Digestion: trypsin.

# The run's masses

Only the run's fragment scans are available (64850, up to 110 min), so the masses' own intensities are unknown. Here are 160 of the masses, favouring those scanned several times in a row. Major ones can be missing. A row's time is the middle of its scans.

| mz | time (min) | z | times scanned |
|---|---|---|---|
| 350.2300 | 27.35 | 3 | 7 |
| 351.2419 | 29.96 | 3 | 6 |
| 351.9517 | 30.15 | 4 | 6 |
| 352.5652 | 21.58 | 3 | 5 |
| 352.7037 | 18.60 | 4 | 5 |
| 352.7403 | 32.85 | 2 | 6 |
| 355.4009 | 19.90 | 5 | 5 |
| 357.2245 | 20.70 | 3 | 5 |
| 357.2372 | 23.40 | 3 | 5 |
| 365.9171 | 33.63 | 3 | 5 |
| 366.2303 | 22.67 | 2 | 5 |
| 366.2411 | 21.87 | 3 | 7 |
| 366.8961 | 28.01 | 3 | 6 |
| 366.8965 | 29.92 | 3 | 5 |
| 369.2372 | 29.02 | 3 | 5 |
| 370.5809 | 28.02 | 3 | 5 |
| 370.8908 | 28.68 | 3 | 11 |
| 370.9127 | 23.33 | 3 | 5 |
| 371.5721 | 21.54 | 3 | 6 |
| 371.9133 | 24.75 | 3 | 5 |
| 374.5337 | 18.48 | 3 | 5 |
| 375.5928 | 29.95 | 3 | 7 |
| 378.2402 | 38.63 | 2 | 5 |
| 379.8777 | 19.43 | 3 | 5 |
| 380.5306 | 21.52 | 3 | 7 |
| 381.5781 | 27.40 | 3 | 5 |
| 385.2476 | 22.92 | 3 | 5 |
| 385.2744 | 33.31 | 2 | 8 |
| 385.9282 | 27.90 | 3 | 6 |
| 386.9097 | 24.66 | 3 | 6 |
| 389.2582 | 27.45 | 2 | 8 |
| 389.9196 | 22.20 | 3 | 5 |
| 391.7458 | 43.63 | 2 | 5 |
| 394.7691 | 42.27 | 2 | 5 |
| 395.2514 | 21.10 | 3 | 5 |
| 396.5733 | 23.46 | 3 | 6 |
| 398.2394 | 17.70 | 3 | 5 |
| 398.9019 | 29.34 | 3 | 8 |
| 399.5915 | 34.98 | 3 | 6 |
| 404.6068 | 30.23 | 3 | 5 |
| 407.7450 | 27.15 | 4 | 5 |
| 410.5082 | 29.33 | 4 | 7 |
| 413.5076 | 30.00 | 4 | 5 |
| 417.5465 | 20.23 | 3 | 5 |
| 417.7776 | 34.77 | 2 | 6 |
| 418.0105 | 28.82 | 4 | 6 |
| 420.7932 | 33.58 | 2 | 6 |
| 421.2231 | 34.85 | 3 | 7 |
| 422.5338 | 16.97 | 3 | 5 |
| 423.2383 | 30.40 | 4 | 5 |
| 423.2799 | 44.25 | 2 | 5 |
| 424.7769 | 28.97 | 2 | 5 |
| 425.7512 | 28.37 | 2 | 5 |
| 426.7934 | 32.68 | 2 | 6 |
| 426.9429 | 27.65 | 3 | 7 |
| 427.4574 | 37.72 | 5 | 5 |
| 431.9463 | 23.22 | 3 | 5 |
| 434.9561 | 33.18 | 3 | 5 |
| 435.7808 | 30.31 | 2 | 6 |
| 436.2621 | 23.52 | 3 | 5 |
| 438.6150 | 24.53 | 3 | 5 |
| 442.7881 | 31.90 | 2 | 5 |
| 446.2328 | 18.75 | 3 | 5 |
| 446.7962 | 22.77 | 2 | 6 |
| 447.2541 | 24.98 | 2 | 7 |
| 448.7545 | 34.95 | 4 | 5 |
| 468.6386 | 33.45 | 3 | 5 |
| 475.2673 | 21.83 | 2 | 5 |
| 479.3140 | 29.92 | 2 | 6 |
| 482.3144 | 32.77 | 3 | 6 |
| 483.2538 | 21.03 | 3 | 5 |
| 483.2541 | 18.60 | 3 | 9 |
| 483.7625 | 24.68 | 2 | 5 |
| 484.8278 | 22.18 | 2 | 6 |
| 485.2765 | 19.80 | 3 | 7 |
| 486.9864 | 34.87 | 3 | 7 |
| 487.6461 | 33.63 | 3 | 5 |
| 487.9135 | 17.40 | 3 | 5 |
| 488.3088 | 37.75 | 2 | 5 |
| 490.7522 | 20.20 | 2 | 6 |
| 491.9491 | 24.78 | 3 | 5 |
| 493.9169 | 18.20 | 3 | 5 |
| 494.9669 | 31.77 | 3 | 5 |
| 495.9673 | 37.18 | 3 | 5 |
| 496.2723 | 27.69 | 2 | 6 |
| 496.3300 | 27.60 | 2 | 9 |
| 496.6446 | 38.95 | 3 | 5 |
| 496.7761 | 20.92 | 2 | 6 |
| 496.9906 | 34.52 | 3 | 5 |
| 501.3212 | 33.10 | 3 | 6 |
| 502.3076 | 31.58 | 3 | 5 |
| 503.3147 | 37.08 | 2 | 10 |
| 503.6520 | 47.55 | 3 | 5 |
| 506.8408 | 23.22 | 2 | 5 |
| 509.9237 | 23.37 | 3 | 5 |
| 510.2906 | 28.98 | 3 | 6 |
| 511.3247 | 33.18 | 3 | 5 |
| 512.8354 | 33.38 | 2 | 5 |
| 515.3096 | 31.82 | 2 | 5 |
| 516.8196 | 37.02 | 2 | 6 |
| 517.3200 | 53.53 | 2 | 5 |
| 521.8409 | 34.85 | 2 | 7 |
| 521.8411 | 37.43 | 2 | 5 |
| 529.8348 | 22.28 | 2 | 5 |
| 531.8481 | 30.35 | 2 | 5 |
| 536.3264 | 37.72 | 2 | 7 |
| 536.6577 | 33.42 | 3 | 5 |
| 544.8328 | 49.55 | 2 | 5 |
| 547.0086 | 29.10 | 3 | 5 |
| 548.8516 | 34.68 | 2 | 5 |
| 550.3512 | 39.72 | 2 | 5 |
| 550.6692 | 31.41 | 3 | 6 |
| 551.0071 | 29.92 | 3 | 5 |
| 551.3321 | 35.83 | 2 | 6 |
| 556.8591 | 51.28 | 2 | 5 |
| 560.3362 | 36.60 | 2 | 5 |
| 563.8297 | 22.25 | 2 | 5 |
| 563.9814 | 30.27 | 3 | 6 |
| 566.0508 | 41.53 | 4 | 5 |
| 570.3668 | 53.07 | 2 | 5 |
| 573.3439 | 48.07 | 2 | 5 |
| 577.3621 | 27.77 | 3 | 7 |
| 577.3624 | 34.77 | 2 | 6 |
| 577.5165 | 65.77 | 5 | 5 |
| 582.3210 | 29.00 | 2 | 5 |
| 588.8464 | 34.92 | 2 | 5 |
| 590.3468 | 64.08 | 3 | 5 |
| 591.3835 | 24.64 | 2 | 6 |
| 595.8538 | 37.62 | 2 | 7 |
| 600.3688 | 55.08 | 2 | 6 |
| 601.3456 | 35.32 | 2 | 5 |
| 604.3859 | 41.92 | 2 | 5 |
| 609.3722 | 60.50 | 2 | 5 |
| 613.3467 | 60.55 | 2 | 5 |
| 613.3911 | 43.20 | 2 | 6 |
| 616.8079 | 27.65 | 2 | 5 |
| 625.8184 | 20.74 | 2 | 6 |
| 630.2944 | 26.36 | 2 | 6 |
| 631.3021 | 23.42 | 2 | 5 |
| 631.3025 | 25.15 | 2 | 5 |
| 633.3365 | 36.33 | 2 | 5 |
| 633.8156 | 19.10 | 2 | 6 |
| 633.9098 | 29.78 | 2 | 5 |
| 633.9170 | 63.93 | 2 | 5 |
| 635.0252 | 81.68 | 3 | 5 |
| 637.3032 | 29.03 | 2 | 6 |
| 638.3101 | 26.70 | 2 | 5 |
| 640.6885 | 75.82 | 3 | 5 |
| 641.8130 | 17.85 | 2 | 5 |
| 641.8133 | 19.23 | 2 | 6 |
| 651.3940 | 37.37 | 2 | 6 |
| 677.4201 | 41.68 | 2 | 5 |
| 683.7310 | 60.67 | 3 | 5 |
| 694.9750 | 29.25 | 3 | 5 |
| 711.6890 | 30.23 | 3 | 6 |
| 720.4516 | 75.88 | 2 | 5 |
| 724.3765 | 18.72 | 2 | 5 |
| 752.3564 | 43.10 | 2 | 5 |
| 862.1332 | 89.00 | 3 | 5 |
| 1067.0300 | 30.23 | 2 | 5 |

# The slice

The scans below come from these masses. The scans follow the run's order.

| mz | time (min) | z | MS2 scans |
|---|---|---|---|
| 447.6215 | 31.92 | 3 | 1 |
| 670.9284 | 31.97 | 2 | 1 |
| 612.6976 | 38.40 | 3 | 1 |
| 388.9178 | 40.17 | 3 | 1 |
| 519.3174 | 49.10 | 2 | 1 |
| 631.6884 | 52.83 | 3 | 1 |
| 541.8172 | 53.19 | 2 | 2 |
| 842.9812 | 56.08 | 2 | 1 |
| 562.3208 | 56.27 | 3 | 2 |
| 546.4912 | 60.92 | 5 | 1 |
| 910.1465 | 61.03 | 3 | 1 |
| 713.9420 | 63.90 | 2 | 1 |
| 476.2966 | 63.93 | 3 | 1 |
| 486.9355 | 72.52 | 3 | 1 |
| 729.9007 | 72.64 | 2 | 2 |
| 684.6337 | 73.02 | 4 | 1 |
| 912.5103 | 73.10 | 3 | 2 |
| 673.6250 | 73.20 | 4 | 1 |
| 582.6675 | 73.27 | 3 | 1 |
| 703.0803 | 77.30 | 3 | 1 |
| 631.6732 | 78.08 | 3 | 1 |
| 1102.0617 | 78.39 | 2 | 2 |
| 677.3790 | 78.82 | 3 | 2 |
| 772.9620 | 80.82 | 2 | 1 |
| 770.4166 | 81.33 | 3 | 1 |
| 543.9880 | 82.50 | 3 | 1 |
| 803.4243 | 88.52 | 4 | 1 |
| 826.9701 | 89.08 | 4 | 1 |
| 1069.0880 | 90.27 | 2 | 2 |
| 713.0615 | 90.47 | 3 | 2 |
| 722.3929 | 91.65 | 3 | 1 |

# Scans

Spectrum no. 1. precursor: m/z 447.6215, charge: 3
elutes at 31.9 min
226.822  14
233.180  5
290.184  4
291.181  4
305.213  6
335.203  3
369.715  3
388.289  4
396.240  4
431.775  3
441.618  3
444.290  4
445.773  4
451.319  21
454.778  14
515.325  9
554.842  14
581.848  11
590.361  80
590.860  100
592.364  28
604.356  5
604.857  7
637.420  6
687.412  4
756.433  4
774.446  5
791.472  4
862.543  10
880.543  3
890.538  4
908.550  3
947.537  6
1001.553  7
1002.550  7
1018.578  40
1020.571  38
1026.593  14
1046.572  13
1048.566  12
Shortlist: {"(tmtpro)-RAATSVK(tmtpro)": "firm"}
Ions assigned: {"tag ion": 305.213, "b5++": 396.240, "p-H2O+++": 441.618, "b6++": 445.773, "y1": 451.319, "b2-NH3": 515.325, "y3": 637.420, "b4-NH3": 687.412, "b5-NH3": 774.446, "b5": 791.472, "a6": 862.543, "y6": 880.543, "b6": 890.538}

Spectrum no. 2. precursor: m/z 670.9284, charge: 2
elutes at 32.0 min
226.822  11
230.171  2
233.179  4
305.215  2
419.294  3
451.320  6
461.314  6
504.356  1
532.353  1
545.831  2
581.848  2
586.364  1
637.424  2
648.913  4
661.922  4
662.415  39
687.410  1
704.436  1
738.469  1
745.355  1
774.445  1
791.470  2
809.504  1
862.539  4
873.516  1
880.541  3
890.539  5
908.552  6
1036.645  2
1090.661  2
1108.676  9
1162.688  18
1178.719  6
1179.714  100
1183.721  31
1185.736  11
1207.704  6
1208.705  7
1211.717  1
Same neutral mass as scan 1, in a different charge state and at about the same time. Shared peaks include scan 1's b5, b6, y1, y3 and y6.
Shortlist: {"(tmtpro)-RAATSVK(tmtpro)": "firm"}
Ions assigned: {"tag ion": 305.215, "y1": 451.320, "b1": 461.314, "a2": 504.356, "b2": 532.353, "b3-NH3": 586.364, "y3": 637.424, "p-H2O++": 661.922, "p-NH3++": 662.415, "b4-NH3": 687.410, "b4": 704.436, "y4": 738.469, "b5-NH3": 774.445, "b5": 791.470, "y5": 809.504, "y6-H2O": 862.539, "b6-NH3": 873.516, "y6": 880.541, "b6": 890.539}

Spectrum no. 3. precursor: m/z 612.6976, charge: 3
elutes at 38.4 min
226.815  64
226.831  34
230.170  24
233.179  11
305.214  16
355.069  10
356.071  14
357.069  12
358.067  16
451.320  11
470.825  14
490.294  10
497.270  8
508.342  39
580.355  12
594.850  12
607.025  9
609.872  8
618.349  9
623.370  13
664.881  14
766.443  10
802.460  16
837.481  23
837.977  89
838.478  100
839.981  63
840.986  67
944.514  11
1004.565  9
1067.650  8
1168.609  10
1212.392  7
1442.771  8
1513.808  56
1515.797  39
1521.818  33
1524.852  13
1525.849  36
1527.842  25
Shortlist: {"(tmtpro)-GQQYK(tmtpro)DGK(tmtpro)": "good"}
Ions assigned: {"tag ion": 305.214, "y1": 451.320, "b2": 490.294, "y2": 508.342, "p-NH3+++": 607.025, "y5++": 609.872, "b3": 618.349, "y3": 623.370, "b6++": 664.881}

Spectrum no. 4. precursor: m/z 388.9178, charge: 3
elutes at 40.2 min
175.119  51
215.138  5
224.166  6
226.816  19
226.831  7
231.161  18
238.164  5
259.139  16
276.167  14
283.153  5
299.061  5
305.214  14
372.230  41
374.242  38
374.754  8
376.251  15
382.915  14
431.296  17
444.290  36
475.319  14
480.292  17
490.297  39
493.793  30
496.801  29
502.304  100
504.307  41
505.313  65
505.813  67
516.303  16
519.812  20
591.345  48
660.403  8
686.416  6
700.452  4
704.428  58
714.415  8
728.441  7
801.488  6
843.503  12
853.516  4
Shortlist: {"(tmtpro)-RLTTLTR": "firm"}
Ions assigned: {"y1": 175.119, "b1++": 231.161, "y2-NH3": 259.139, "y2": 276.167, "tag ion": 305.214, "p-H2O+++": 382.915, "y4": 490.297, "y5": 591.345, "y6-H2O": 686.416, "y6": 704.428}

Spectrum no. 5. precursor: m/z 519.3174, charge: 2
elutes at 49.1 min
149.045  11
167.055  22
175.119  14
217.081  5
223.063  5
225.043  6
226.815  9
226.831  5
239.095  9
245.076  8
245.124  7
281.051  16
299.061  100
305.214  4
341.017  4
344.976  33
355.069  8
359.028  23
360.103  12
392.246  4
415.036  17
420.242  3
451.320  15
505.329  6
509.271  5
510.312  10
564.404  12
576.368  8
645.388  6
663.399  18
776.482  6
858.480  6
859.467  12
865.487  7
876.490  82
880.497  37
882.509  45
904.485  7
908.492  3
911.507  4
Shortlist: {"(tmtpro)-SLASLSR": "good"}
Ions assigned: {"y1": 175.119, "y2-NH3": 245.124, "tag ion": 305.214, "b1": 392.246, "b2": 505.329, "p-H2O++": 510.312, "b3": 576.368, "b4-H2O": 645.388, "b4": 663.399, "b5": 776.482}

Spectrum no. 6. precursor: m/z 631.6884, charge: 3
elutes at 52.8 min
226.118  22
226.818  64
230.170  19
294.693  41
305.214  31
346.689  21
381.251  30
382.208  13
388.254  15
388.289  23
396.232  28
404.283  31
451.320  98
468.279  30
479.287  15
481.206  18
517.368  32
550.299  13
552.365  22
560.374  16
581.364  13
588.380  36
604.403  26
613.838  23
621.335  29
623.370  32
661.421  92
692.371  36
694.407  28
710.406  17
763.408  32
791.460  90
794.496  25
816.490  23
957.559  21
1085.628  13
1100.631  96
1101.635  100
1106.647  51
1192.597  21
Shortlist: {"(tmtpro)-MNAAAQSVDIHK(tmtpro)": "firm"}
Ions assigned: {"y2++": 294.693, "tag ion": 305.214, "y1": 451.320, "b2": 550.299, "y2": 588.380, "b3": 621.335, "b4": 692.371, "b5": 763.408, "y4": 816.490, "b9": 1192.597}

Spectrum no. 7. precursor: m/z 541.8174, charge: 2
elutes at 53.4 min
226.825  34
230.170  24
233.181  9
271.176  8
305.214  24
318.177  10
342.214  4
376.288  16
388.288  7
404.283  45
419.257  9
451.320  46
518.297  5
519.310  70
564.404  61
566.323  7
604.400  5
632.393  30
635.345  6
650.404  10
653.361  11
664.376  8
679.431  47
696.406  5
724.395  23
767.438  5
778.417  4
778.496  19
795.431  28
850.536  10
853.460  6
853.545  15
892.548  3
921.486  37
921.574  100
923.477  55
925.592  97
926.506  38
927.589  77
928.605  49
Shortlist: {"(tmtpro)-NFSAALR": "good"}
Ions assigned: {"y2-NH3": 271.176, "tag ion": 305.214, "y3-NH3": 342.214, "b1": 419.257, "b2": 566.323, "b3-H2O": 635.345, "b3": 653.361, "y6": 664.376, "b4": 724.395, "a5": 767.438, "b5": 795.431}

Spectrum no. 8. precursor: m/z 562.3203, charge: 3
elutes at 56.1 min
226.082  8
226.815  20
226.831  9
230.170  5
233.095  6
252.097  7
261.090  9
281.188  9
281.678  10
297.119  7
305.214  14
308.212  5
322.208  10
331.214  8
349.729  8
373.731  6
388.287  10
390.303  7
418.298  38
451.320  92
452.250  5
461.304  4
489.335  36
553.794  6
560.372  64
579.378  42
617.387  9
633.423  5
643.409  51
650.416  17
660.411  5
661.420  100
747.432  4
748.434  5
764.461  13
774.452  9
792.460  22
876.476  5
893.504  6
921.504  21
Shortlist: {"(tmtpro)-IAATMENAQK(tmtpro)": "firm"}
Ions assigned: {"int TM": 233.095, "int ME": 261.090, "y2-NH3++": 281.678, "tag ion": 305.214, "a1": 390.303, "b1": 418.298, "y1": 451.320, "b2": 489.335, "b3": 560.372, "y2": 579.378, "a4": 633.423, "b4-H2O": 643.409, "y3": 650.416, "b4": 661.420, "y4-NH3": 747.432, "y4": 764.461, "b5-H2O": 774.452, "b5": 792.460, "y5-NH3": 876.476, "y5": 893.504, "b6": 921.504}

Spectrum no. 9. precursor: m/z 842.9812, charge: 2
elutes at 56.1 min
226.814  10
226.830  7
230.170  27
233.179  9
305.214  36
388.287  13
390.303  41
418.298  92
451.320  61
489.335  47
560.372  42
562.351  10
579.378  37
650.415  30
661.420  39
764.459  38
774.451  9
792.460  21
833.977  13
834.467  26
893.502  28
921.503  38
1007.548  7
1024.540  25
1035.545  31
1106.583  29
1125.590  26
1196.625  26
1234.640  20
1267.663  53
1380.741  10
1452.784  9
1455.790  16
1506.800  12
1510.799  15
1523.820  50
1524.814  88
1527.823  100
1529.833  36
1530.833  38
Same neutral mass as scan 8, in a different charge state and at about the same time. The peaks in common include that scan's b4, b5, b6, y1, y2, y3, y4 and y5.
Shortlist: {"(tmtpro)-IAATMENAQK(tmtpro)": "firm"}
Ions assigned: {"tag ion": 305.214, "a1": 390.303, "b1": 418.298, "y1": 451.320, "b2": 489.335, "b3": 560.372, "y2-NH3": 562.351, "y2": 579.378, "y3": 650.415, "b4": 661.420, "y4": 764.459, "b5-H2O": 774.451, "b5": 792.460, "p-H2O++": 833.977, "p-NH3++": 834.467, "y5": 893.502, "b6": 921.503, "a7": 1007.548, "y6": 1024.540, "b7": 1035.545, "b8": 1106.583, "y7": 1125.590, "y8": 1196.625, "b9": 1234.640, "y9": 1267.663}

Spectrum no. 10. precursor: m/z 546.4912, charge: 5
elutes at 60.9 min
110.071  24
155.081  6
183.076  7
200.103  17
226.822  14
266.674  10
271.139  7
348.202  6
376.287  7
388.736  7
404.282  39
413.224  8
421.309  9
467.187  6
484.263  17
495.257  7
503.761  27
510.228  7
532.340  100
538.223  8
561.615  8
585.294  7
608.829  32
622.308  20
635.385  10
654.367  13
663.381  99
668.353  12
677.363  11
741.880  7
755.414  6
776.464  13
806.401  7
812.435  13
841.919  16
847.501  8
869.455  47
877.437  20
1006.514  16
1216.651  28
Shortlist: {"(tmtpro)-VQMLAQAAEEHPLHGGTGIAHTR": "firm"}
Ions assigned: {"imm(H)": 110.071, "int AQ": 200.103, "int AQA": 271.139, "int HPL": 348.202, "a1": 376.287, "b1": 404.282, "y3": 413.224, "int AEEH": 467.187, "y4": 484.263, "y10++": 503.761, "b2": 532.340, "y16+++": 561.615, "y17+++": 585.294, "y12++": 608.829, "a3": 635.385, "y6": 654.367, "b3": 663.381, "y13-H2O++": 668.353, "y13++": 677.363, "y14++": 741.880, "y7": 755.414, "b4": 776.464, "y15++": 806.401, "y8": 812.435, "y16++": 841.919, "b5": 847.501, "y9": 869.455, "y17++": 877.437, "y10": 1006.514, "y12": 1216.651}

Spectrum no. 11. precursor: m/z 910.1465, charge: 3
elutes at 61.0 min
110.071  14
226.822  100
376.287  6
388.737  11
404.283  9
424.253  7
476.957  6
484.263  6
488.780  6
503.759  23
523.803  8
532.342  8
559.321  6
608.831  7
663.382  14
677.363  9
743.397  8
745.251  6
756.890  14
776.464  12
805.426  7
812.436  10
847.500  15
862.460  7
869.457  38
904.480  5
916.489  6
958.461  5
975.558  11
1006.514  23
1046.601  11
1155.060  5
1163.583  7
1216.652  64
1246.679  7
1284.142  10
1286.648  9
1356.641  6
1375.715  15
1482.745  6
The same neutral mass as scan 10, at another charge and at about the same time. The peaks in common include that scan's y4, y8, y9, y10, y10++, y12, y12++ and y13++.
Shortlist: {"(tmtpro)-VQMLAQAAEEHPLHGGTGIAHTR": "firm"}
Ions assigned: {"imm(H)": 110.071, "a1": 376.287, "b1": 404.283, "y4": 484.263, "y10++": 503.759, "b2": 532.342, "y12++": 608.831, "b3": 663.382, "y13++": 677.363, "b11++": 756.890, "b4": 776.464, "b12++": 805.426, "y8": 812.436, "b5": 847.500, "y9": 869.457, "p-NH3+++": 904.480, "b6": 975.558, "y10": 1006.514, "b7": 1046.601, "y12": 1216.652, "b9": 1246.679, "b10": 1375.715, "y14": 1482.745}

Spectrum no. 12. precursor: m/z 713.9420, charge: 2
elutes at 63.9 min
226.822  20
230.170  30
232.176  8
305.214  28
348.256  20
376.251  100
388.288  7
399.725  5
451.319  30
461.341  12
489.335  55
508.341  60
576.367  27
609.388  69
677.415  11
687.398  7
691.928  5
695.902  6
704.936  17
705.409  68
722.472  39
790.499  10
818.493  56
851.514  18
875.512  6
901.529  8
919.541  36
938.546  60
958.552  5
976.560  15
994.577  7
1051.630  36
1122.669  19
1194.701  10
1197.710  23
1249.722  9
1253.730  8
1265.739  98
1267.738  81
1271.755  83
Shortlist: {"(tmtpro)-AISELTGK(tmtpro)": "firm"}
Ions assigned: {"tag ion": 305.214, "a1": 348.256, "b1": 376.251, "y1": 451.319, "a2": 461.341, "b2": 489.335, "y2": 508.341, "b3": 576.367, "y3": 609.388, "a4": 677.415, "b4-H2O": 687.398, "p-H2O++": 704.936, "b4": 705.409, "y4": 722.472, "a5": 790.499, "b5": 818.493, "y5": 851.514, "b6-H2O": 901.529, "b6": 919.541, "y6": 938.546, "b7-H2O": 958.552, "b7": 976.560, "y7": 1051.630}

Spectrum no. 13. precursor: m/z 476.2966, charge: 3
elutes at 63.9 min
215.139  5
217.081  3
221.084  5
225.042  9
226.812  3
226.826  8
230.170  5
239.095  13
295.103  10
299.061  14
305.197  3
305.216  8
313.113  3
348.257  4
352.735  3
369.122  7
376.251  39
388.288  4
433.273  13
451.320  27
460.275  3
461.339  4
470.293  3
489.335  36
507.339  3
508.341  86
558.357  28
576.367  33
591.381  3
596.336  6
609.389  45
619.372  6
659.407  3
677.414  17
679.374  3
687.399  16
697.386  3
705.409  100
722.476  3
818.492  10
Same neutral mass as scan 12, in a different charge state and at about the same time. Recurring here: that scan's b2, b3, b4, b5, y1, y2, y3 and y4.
Shortlist: {"(tmtpro)-AISELTGK(tmtpro)": "firm"}
Ions assigned: {"int LT": 215.139, "int SE": 217.081, "y3++": 305.197, "tag ion": 305.216, "a1": 348.257, "y4-H2O++": 352.735, "b1": 376.251, "y1": 451.320, "a2": 461.339, "p-H2O+++": 470.293, "b2": 489.335, "y2": 508.341, "b3-H2O": 558.357, "b3": 576.367, "y3-H2O": 591.381, "y3": 609.389, "a4": 677.414, "b4-H2O": 687.399, "b4": 705.409, "y4": 722.476, "b5": 818.492}

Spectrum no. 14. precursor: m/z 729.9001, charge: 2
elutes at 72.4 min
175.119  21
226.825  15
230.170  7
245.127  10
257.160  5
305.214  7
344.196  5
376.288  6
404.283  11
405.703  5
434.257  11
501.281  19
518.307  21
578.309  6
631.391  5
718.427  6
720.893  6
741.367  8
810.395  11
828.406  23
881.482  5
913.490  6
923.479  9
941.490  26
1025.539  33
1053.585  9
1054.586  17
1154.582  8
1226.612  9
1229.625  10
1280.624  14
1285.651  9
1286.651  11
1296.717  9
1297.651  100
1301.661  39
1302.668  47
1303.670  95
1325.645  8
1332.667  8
Shortlist: {"(tmtpro)-EGSYSLPFVR": "firm"}
Ions assigned: {"y1": 175.119, "y2-NH3": 257.160, "tag ion": 305.214, "int PFV": 344.196, "b1": 434.257, "y4-NH3": 501.281, "y4": 518.307, "b3": 578.309, "y5": 631.391, "y6": 718.427, "p-H2O++": 720.893, "b4": 741.367, "b5-H2O": 810.395, "b5": 828.406, "y7": 881.482, "a6": 913.490, "b6-H2O": 923.479, "b6": 941.490, "y9": 1025.539}

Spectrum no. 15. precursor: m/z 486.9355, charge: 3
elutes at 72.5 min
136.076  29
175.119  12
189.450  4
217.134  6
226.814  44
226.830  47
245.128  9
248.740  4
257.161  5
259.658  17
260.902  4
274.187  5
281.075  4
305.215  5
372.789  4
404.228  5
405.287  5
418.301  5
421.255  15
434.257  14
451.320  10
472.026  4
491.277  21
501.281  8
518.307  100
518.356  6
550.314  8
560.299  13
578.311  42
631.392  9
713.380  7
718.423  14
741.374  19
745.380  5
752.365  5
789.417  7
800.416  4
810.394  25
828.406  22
Same neutral mass as scan 14, in a different charge state and at about the same time. Recurring here: scan 14's b1, b3, b4, b5, y1, y4, y5 and y6.
Shortlist: {"(tmtpro)-EGSYSLPFVR": "firm"}
Ions assigned: {"imm(Y)": 136.076, "y1": 175.119, "int PF-CO": 217.134, "int PF": 245.128, "y2-NH3": 257.161, "y4++": 259.658, "y2": 274.187, "tag ion": 305.215, "y3-NH3": 404.228, "y3": 421.255, "b1": 434.257, "b2": 491.277, "y4-NH3": 501.281, "y4": 518.307, "a3": 550.314, "b3-H2O": 560.299, "b3": 578.311, "y5": 631.392, "a4": 713.380, "y6": 718.423, "b4": 741.374, "b5-H2O": 810.394, "b5": 828.406}

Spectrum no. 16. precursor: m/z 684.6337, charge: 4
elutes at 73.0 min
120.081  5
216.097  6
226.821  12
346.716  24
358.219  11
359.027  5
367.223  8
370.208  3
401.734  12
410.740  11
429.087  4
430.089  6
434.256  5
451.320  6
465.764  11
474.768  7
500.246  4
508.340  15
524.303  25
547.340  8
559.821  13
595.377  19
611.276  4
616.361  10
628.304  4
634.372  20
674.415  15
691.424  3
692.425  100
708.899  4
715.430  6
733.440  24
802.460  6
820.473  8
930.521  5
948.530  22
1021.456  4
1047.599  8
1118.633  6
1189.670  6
Shortlist: {"(tmtpro)-EISVSQVAAQVGASGQNIPSGK(tmtpro)": "good"}
Ions assigned: {"int SQ": 216.097, "y4++": 346.716, "int QVAA": 370.208, "b1": 434.256, "y1": 451.320, "y2": 508.340, "b2": 547.340, "y3": 595.377, "b3-H2O": 616.361, "b3": 634.372, "y4-H2O": 674.415, "y4": 692.425, "b4-H2O": 715.430, "b4": 733.440, "b5-H2O": 802.460, "b5": 820.473, "b6-H2O": 930.521, "b6": 948.530, "b7": 1047.599, "b8": 1118.633, "b9": 1189.670}

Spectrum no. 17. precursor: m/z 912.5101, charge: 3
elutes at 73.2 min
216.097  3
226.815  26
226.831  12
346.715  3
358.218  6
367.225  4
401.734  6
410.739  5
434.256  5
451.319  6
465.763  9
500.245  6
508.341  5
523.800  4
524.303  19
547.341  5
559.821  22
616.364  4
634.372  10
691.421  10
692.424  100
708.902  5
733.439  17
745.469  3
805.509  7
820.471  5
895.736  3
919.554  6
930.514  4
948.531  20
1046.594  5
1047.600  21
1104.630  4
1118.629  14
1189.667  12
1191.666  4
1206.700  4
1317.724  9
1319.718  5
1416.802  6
The same neutral mass as scan 16, at another charge and at about the same time. The peaks in common include that scan's b6, b7, b8, b9, y1, y2, y4 and y4++.
Shortlist: {"(tmtpro)-EISVSQVAAQVGASGQNIPSGK(tmtpro)": "firm"}
Ions assigned: {"int SQ": 216.097, "y4++": 346.715, "b1": 434.256, "y1": 451.319, "y2": 508.341, "y7++": 524.303, "b2": 547.341, "b3-H2O": 616.364, "b3": 634.372, "y4": 692.424, "b4": 733.439, "y5": 805.509, "b5": 820.471, "y6": 919.554, "b6-H2O": 930.514, "b6": 948.531, "b7": 1047.600, "y8": 1104.630, "b8": 1118.629, "b9": 1189.667, "y9": 1191.666, "b10": 1317.724, "y11": 1319.718, "b11": 1416.802}

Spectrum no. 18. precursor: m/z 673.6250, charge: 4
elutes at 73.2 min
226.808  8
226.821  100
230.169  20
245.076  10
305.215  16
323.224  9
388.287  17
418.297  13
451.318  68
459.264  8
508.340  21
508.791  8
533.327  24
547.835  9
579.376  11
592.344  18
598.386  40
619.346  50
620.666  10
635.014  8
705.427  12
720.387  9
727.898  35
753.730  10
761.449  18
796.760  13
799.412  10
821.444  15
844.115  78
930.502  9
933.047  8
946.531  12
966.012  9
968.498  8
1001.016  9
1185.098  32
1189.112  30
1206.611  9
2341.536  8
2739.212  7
Shortlist: unassigned

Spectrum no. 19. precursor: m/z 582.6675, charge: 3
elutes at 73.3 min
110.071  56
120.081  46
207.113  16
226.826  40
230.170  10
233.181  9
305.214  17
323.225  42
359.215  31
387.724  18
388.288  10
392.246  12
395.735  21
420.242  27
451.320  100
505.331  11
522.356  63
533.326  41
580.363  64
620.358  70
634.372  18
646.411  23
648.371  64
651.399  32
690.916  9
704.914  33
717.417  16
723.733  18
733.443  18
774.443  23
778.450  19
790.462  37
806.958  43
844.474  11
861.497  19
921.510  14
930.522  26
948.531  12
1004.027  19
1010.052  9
Shortlist: {"(tmtpro)-SLDLGASFEAK(tmtpro)": "firm"}
Ions assigned: {"imm(F)": 120.081, "tag ion": 305.214, "b1": 392.246, "y1": 451.320, "b2": 505.331, "y2": 522.356, "b3": 620.358, "y3-NH3": 634.372, "y3": 651.399, "b4": 733.443, "b5": 790.462, "b6": 861.497, "b7-H2O": 930.522, "b7": 948.531}

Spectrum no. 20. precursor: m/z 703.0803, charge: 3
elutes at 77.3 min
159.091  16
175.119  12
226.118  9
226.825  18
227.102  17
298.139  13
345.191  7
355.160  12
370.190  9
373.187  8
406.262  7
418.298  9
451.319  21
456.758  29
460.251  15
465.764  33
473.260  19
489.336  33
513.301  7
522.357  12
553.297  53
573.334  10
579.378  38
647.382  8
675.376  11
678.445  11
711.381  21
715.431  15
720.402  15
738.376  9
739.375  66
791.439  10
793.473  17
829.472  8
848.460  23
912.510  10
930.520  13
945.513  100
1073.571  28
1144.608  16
Shortlist: {"(tmtpro)-LAPENTLASIDVGAK(tmtpro)": "firm"}
Ions assigned: {"int APE": 298.139, "b1": 418.298, "y1": 451.319, "b2": 489.336, "y2": 522.357, "y3": 579.378, "y4": 678.445, "b4": 715.431, "y5": 793.473, "b5": 829.472, "b6-H2O": 912.510, "b6": 930.520}
Likely interfering peptide: (tmtpro)-TM(ox)WPEAGAPGAFIAVDR (3+, m/z 703.70): y1 175.119, y4 460.251, b2 553.297, y5 573.334, y6 720.402, b3 739.375, y7 791.439, y8 848.460, y9 945.513, y11 1073.571, y12 1144.608

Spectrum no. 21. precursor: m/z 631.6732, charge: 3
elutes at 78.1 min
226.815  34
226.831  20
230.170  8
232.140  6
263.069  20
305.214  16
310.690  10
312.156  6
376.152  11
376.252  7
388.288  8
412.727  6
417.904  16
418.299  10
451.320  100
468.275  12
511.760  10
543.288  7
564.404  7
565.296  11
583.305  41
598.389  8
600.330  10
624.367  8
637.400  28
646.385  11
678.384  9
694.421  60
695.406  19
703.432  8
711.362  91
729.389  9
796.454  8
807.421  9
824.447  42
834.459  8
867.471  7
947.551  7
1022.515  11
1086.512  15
Shortlist: {"(tmtpro)-YDQLM(ox)DLGWK(tmtpro)": "firm"}
Ions assigned: {"int M(ox)D": 263.069, "tag ion": 305.214, "y2-NH3++": 310.690, "int LM(ox)D": 376.152, "y1": 451.320, "b1": 468.275, "b2-H2O": 565.296, "b2": 583.305, "y2": 637.400, "y3": 694.421, "b3": 711.362, "a4": 796.454, "b4-NH3": 807.421, "b4": 824.447, "b6-CH4SO": 1022.515, "b6": 1086.512}

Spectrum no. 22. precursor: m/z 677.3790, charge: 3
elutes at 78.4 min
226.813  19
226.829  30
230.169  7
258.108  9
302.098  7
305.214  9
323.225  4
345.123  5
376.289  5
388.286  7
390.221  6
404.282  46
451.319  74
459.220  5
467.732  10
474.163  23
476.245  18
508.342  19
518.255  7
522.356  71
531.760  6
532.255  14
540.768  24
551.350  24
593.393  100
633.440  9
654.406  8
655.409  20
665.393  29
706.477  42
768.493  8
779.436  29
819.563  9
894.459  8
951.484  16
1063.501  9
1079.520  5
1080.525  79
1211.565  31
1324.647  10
Shortlist: {"(tmtpro)-VFNNN(deam)GEMLIAAK(tmtpro)": "firm"}
Ions assigned: {"int N(deam)GE": 302.098, "tag ion": 305.214, "a1": 376.289, "b1": 404.282, "y1": 451.319, "y2": 522.356, "b2": 551.350, "y3": 593.393, "b3": 665.393, "y4": 706.477, "b4": 779.436, "y5": 819.563, "b5": 894.459, "b6": 951.484, "b7-NH3": 1063.501, "b7": 1080.525, "b8": 1211.565, "b9": 1324.647}

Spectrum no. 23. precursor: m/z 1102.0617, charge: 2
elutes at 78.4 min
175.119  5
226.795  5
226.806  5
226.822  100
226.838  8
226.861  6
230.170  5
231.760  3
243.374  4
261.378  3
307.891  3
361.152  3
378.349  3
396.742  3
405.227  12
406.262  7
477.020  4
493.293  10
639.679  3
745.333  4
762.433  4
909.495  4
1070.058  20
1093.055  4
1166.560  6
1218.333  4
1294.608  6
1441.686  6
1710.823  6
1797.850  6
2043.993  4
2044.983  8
Shortlist: {"(tmtpro)-TSPTAFQGLGANSFDMVR": "good"}
Ions assigned: {"y1": 175.119, "y3": 405.227, "b1": 406.262, "b2": 493.293, "b5": 762.433, "b6": 909.495, "p-H2O++": 1093.055, "y11": 1166.560, "y12": 1294.608, "y13": 1441.686, "y16": 1710.823, "y17": 1797.850}

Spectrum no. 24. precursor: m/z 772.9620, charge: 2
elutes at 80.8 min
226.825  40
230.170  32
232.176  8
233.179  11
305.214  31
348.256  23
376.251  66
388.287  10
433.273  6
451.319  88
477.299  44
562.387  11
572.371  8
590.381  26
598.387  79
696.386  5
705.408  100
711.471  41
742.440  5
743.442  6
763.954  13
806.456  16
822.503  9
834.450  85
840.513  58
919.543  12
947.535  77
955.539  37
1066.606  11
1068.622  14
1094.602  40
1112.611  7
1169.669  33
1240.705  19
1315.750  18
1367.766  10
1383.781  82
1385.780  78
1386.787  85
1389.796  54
Shortlist: {"(tmtpro)-ATIDELFK(tmtpro)": "firm"}
Ions assigned: {"tag ion": 305.214, "a1": 348.256, "b1": 376.251, "y1": 451.319, "b2": 477.299, "a3": 562.387, "b3-H2O": 572.371, "b3": 590.381, "y2": 598.387, "b4": 705.408, "y3": 711.471, "p-H2O++": 763.954, "a5": 806.456, "y4-H2O": 822.503, "b5": 834.450, "y4": 840.513, "a6": 919.543, "b6": 947.535, "y5": 955.539, "a7": 1066.606, "y6": 1068.622, "b7": 1094.602, "y7": 1169.669}

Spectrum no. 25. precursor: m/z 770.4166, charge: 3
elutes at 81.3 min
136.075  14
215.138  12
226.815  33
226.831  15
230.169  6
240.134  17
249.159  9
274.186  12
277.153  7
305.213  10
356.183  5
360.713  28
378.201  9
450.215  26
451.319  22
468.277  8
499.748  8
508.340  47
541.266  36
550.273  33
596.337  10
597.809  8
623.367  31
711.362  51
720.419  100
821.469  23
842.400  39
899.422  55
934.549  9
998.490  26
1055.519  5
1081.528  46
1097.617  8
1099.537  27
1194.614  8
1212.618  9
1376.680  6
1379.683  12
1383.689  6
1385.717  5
Shortlist: {"(tmtpro)-YQDMGVTIYLTPDGK(tmtpro)": "firm"}
Ions assigned: {"imm(Y)": 136.075, "int TI": 215.138, "int IY-CO": 249.159, "int IY": 277.153, "tag ion": 305.213, "y4++": 360.713, "int TIY": 378.201, "y1": 451.319, "b1": 468.277, "y2": 508.340, "b2": 596.337, "y3": 623.367, "b3": 711.362, "y4": 720.419, "y5": 821.469, "b4": 842.400, "b5": 899.422, "y6": 934.549, "b6": 998.490, "b7-H2O": 1081.528, "y7": 1097.617, "b7": 1099.537, "b8-H2O": 1194.614, "b8": 1212.618}

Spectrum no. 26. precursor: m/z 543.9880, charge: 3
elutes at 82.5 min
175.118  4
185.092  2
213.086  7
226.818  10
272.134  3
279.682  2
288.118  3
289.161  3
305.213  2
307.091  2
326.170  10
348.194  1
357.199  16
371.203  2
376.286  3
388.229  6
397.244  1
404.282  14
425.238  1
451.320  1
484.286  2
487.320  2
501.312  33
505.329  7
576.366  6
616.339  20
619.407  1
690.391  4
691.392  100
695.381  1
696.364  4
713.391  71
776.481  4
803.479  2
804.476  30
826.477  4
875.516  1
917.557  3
Shortlist: {"(tmtpro)-VTADILPDLVNR": "firm"}
Ions assigned: {"y1": 175.118, "int PD-CO": 185.092, "int PD": 213.086, "y2-NH3": 272.134, "int TAD": 288.118, "y2": 289.161, "tag ion": 305.213, "int LPD": 326.170, "y6-H2O++": 348.194, "y6++": 357.199, "y3-NH3": 371.203, "a1": 376.286, "y3": 388.229, "b1": 404.282, "int PDLV": 425.238, "y4-NH3": 484.286, "b2-H2O": 487.320, "y4": 501.312, "b2": 505.329, "b3": 576.366, "y5": 616.339, "b4": 691.392, "y6-H2O": 695.381, "y6-NH3": 696.364, "y6": 713.391, "a5": 776.481, "b5": 804.476, "y7": 826.477, "b6": 917.557}

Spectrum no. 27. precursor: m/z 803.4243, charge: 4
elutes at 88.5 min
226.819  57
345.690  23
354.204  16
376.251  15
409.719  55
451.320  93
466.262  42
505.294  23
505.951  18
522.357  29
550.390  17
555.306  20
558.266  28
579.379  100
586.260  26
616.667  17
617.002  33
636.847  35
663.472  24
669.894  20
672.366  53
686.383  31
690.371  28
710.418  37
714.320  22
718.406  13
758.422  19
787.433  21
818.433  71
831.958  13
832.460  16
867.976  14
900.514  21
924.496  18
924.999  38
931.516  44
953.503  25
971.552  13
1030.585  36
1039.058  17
Shortlist: {"(tmtpro)-AEGQQLVNQAMGGILQDSINEMGAK(tmtpro)": "good"}
Ions assigned: {"b1": 376.251, "y1": 451.320, "b2": 505.294, "y2": 522.357, "y3": 579.379, "b4-H2O": 672.366, "b4": 690.371, "y4": 710.418, "b5": 818.433, "b6": 931.516, "y6": 953.503, "b7": 1030.585}

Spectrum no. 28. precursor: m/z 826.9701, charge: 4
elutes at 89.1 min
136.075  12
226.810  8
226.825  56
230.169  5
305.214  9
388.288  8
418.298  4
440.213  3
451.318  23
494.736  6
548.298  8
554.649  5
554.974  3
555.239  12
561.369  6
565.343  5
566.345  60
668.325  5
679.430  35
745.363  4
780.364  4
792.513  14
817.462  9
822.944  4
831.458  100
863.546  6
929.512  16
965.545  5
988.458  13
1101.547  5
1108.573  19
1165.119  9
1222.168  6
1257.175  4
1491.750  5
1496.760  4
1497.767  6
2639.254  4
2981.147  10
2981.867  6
Shortlist: {"(tmtpro)-DGAYNYLQK(tmtpro)PVAGDDLLALIDK(tmtpro)": "firm"}
Ions assigned: {"imm(Y)": 136.075, "tag ion": 305.214, "int PVAGD": 440.213, "y1": 451.318, "b3": 548.298, "int PVAGDD": 555.239, "int QK(tmtpro)": 561.369, "y2": 566.345, "y3": 679.430, "y4": 792.513, "b9-NH3++": 822.944, "b9++": 831.458, "y5": 863.546, "b11++": 929.512, "b6": 988.458, "b7": 1101.547, "b15++": 1108.573, "b16++": 1165.119, "b18++": 1257.175}

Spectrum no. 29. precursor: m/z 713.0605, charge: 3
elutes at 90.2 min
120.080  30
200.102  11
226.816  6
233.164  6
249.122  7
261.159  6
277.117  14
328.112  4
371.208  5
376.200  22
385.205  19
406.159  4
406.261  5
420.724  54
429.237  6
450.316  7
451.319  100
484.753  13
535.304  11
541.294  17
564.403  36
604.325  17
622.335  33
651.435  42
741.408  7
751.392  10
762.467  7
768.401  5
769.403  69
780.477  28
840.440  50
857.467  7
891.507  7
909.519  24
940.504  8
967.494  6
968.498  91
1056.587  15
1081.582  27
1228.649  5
Shortlist: {"(tmtpro)-TESFAQLFEESLK(tmtpro)": "firm"}
Ions assigned: {"imm(F)": 120.080, "int AQ": 200.102, "int LF-CO": 233.164, "int FE-CO": 249.122, "int LF": 261.159, "int FE": 277.117, "int FEE": 406.159, "b1": 406.261, "y1": 451.319, "b2": 535.304, "y2": 564.403, "b3-H2O": 604.325, "b3": 622.335, "y3": 651.435, "a4": 741.408, "b4-H2O": 751.392, "y4-H2O": 762.467, "b4": 769.403, "y4": 780.477, "b5": 840.440, "y5-H2O": 891.507, "y5": 909.519, "a6": 940.504, "b6": 968.498, "y6": 1056.587, "b7": 1081.582, "b8": 1228.649}

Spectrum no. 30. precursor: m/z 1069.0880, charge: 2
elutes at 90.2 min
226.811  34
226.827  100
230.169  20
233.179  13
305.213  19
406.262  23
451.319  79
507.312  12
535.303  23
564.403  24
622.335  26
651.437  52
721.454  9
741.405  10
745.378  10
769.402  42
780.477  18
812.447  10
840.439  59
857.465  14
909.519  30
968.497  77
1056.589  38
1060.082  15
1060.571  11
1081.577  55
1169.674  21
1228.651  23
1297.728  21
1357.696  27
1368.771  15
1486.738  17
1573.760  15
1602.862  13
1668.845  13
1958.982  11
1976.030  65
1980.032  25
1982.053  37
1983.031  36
The same neutral mass as scan 29, in a different charge state and at about the same time. The peaks in common include that scan's b7, b8, y1, y2, y3, y4, y5 and y6.
Shortlist: {"(tmtpro)-TESFAQLFEESLK(tmtpro)": "firm"}
Ions assigned: {"tag ion": 305.213, "b1": 406.262, "y1": 451.319, "a2": 507.312, "b2": 535.303, "y2": 564.403, "b3": 622.335, "y3": 651.437, "a4": 741.405, "b4": 769.402, "y4": 780.477, "a5": 812.447, "b5": 840.439, "y5": 909.519, "b6": 968.497, "y6": 1056.589, "p-H2O++": 1060.082, "p-NH3++": 1060.571, "b7": 1081.577, "y7": 1169.674, "b8": 1228.651, "y8": 1297.728, "b9": 1357.696, "y9": 1368.771, "b10": 1486.738, "b11": 1573.760, "y11": 1602.862, "b12-H2O": 1668.845}

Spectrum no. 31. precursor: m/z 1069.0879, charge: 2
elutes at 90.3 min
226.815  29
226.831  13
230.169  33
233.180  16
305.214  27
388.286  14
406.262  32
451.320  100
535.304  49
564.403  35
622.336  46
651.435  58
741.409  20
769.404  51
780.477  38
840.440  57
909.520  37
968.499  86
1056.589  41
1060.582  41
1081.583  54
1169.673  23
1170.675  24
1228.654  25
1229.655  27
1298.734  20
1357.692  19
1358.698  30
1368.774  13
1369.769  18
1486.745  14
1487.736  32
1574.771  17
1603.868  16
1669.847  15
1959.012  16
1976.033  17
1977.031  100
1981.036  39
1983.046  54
The same precursor as scan 30 and at about the same time. Recurring here: scan 30's y1, y2, y3, y4, y5, y6, y7 and y9.
Shortlist: {"(tmtpro)-TESFAQLFEESLK(tmtpro)": "firm"}
Ions assigned: {"tag ion": 305.214, "b1": 406.262, "y1": 451.320, "b2": 535.304, "y2": 564.403, "b3": 622.336, "y3": 651.435, "a4": 741.409, "b4": 769.404, "y4": 780.477, "b5": 840.440, "y5": 909.520, "b6": 968.499, "y6": 1056.589, "p-NH3++": 1060.582, "b7": 1081.583, "y7": 1169.673, "y7 isotope": 1170.675, "b8": 1228.654, "b8 isotope": 1229.655, "b9": 1357.692, "b9 isotope": 1358.698, "y9": 1368.774, "y9 isotope": 1369.769, "b10": 1486.745}

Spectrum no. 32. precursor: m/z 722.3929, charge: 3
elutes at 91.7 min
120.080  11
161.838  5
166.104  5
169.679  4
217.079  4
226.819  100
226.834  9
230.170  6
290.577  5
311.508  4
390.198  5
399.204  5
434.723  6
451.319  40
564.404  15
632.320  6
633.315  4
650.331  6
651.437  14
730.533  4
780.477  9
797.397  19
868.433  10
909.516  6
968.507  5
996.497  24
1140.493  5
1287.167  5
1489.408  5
Relative to scan 30, the neutral mass is about 28.00 Da heavier. Shared peaks include that scan's y1, y2, y3, y4 and y5. Moved by the same mass: that scan's b3 to 650.331, b4 to 797.397, b5 to 868.433, b6 to 996.497.
Shortlist: {"(tmtpro)-TES(fo)FAQLFEESLK(tmtpro)": "tentative", "(tmtpro)-T(fo)ESFAQLFEESLK(tmtpro)": "speculative"}
Too few site-determining ions to place the modification firmly.
Ions assigned, assuming the first: {"imm(F)": 120.080, "y1": 451.319, "y2": 564.404, "b3-H2O": 632.320, "b3": 650.331, "y3": 651.437, "y4": 780.477, "b4": 797.397, "b5": 868.433, "y5": 909.516, "b6": 996.497}

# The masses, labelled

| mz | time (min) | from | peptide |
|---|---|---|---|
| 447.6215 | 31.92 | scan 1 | (tmtpro)-RAATSVK(tmtpro) |
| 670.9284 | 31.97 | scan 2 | (tmtpro)-RAATSVK(tmtpro) |
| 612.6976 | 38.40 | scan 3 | (tmtpro)-GQQYK(tmtpro)DGK(tmtpro) |
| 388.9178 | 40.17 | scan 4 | (tmtpro)-RLTTLTR |
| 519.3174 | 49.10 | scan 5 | (tmtpro)-SLASLSR |
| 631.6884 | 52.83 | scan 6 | (tmtpro)-MNAAAQSVDIHK(tmtpro) |
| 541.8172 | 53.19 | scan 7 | (tmtpro)-NFSAALR |
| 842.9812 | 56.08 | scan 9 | (tmtpro)-IAATMENAQK(tmtpro) |
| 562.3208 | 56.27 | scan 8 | (tmtpro)-IAATMENAQK(tmtpro) |
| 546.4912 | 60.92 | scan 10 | (tmtpro)-VQMLAQAAEEHPLHGGTGIAHTR |
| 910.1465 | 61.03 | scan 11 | (tmtpro)-VQMLAQAAEEHPLHGGTGIAHTR |
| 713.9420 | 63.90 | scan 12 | (tmtpro)-AISELTGK(tmtpro) |
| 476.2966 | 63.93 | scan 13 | (tmtpro)-AISELTGK(tmtpro) |
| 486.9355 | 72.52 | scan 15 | (tmtpro)-EGSYSLPFVR |
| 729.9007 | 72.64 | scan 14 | (tmtpro)-EGSYSLPFVR |
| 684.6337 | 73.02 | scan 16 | (tmtpro)-EISVSQVAAQVGASGQNIPSGK(tmtpro) |
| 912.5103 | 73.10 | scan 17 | (tmtpro)-EISVSQVAAQVGASGQNIPSGK(tmtpro) |
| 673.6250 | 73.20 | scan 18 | unlabelled |
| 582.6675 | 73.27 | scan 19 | (tmtpro)-SLDLGASFEAK(tmtpro) |
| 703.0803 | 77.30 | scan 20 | (tmtpro)-LAPENTLASIDVGAK(tmtpro) |
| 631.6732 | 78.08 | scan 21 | (tmtpro)-YDQLM(ox)DLGWK(tmtpro) |
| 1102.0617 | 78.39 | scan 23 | (tmtpro)-TSPTAFQGLGANSFDMVR |
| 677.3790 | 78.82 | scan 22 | (tmtpro)-VFNNN(deam)GEMLIAAK(tmtpro) |
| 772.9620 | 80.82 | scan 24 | (tmtpro)-ATIDELFK(tmtpro) |
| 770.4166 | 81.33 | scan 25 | (tmtpro)-YQDMGVTIYLTPDGK(tmtpro) |
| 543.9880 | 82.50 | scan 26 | (tmtpro)-VTADILPDLVNR |
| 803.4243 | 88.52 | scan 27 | (tmtpro)-AEGQQLVNQAMGGILQDSINEMGAK(tmtpro) |
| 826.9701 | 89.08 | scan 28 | (tmtpro)-DGAYNYLQK(tmtpro)PVAGDDLLALIDK(tmtpro) |
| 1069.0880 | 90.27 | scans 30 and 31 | (tmtpro)-TESFAQLFEESLK(tmtpro) |
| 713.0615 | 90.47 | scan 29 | (tmtpro)-TESFAQLFEESLK(tmtpro) |
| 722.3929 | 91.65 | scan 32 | (tmtpro)-TES(fo)FAQLFEESLK(tmtpro) (site uncertain) |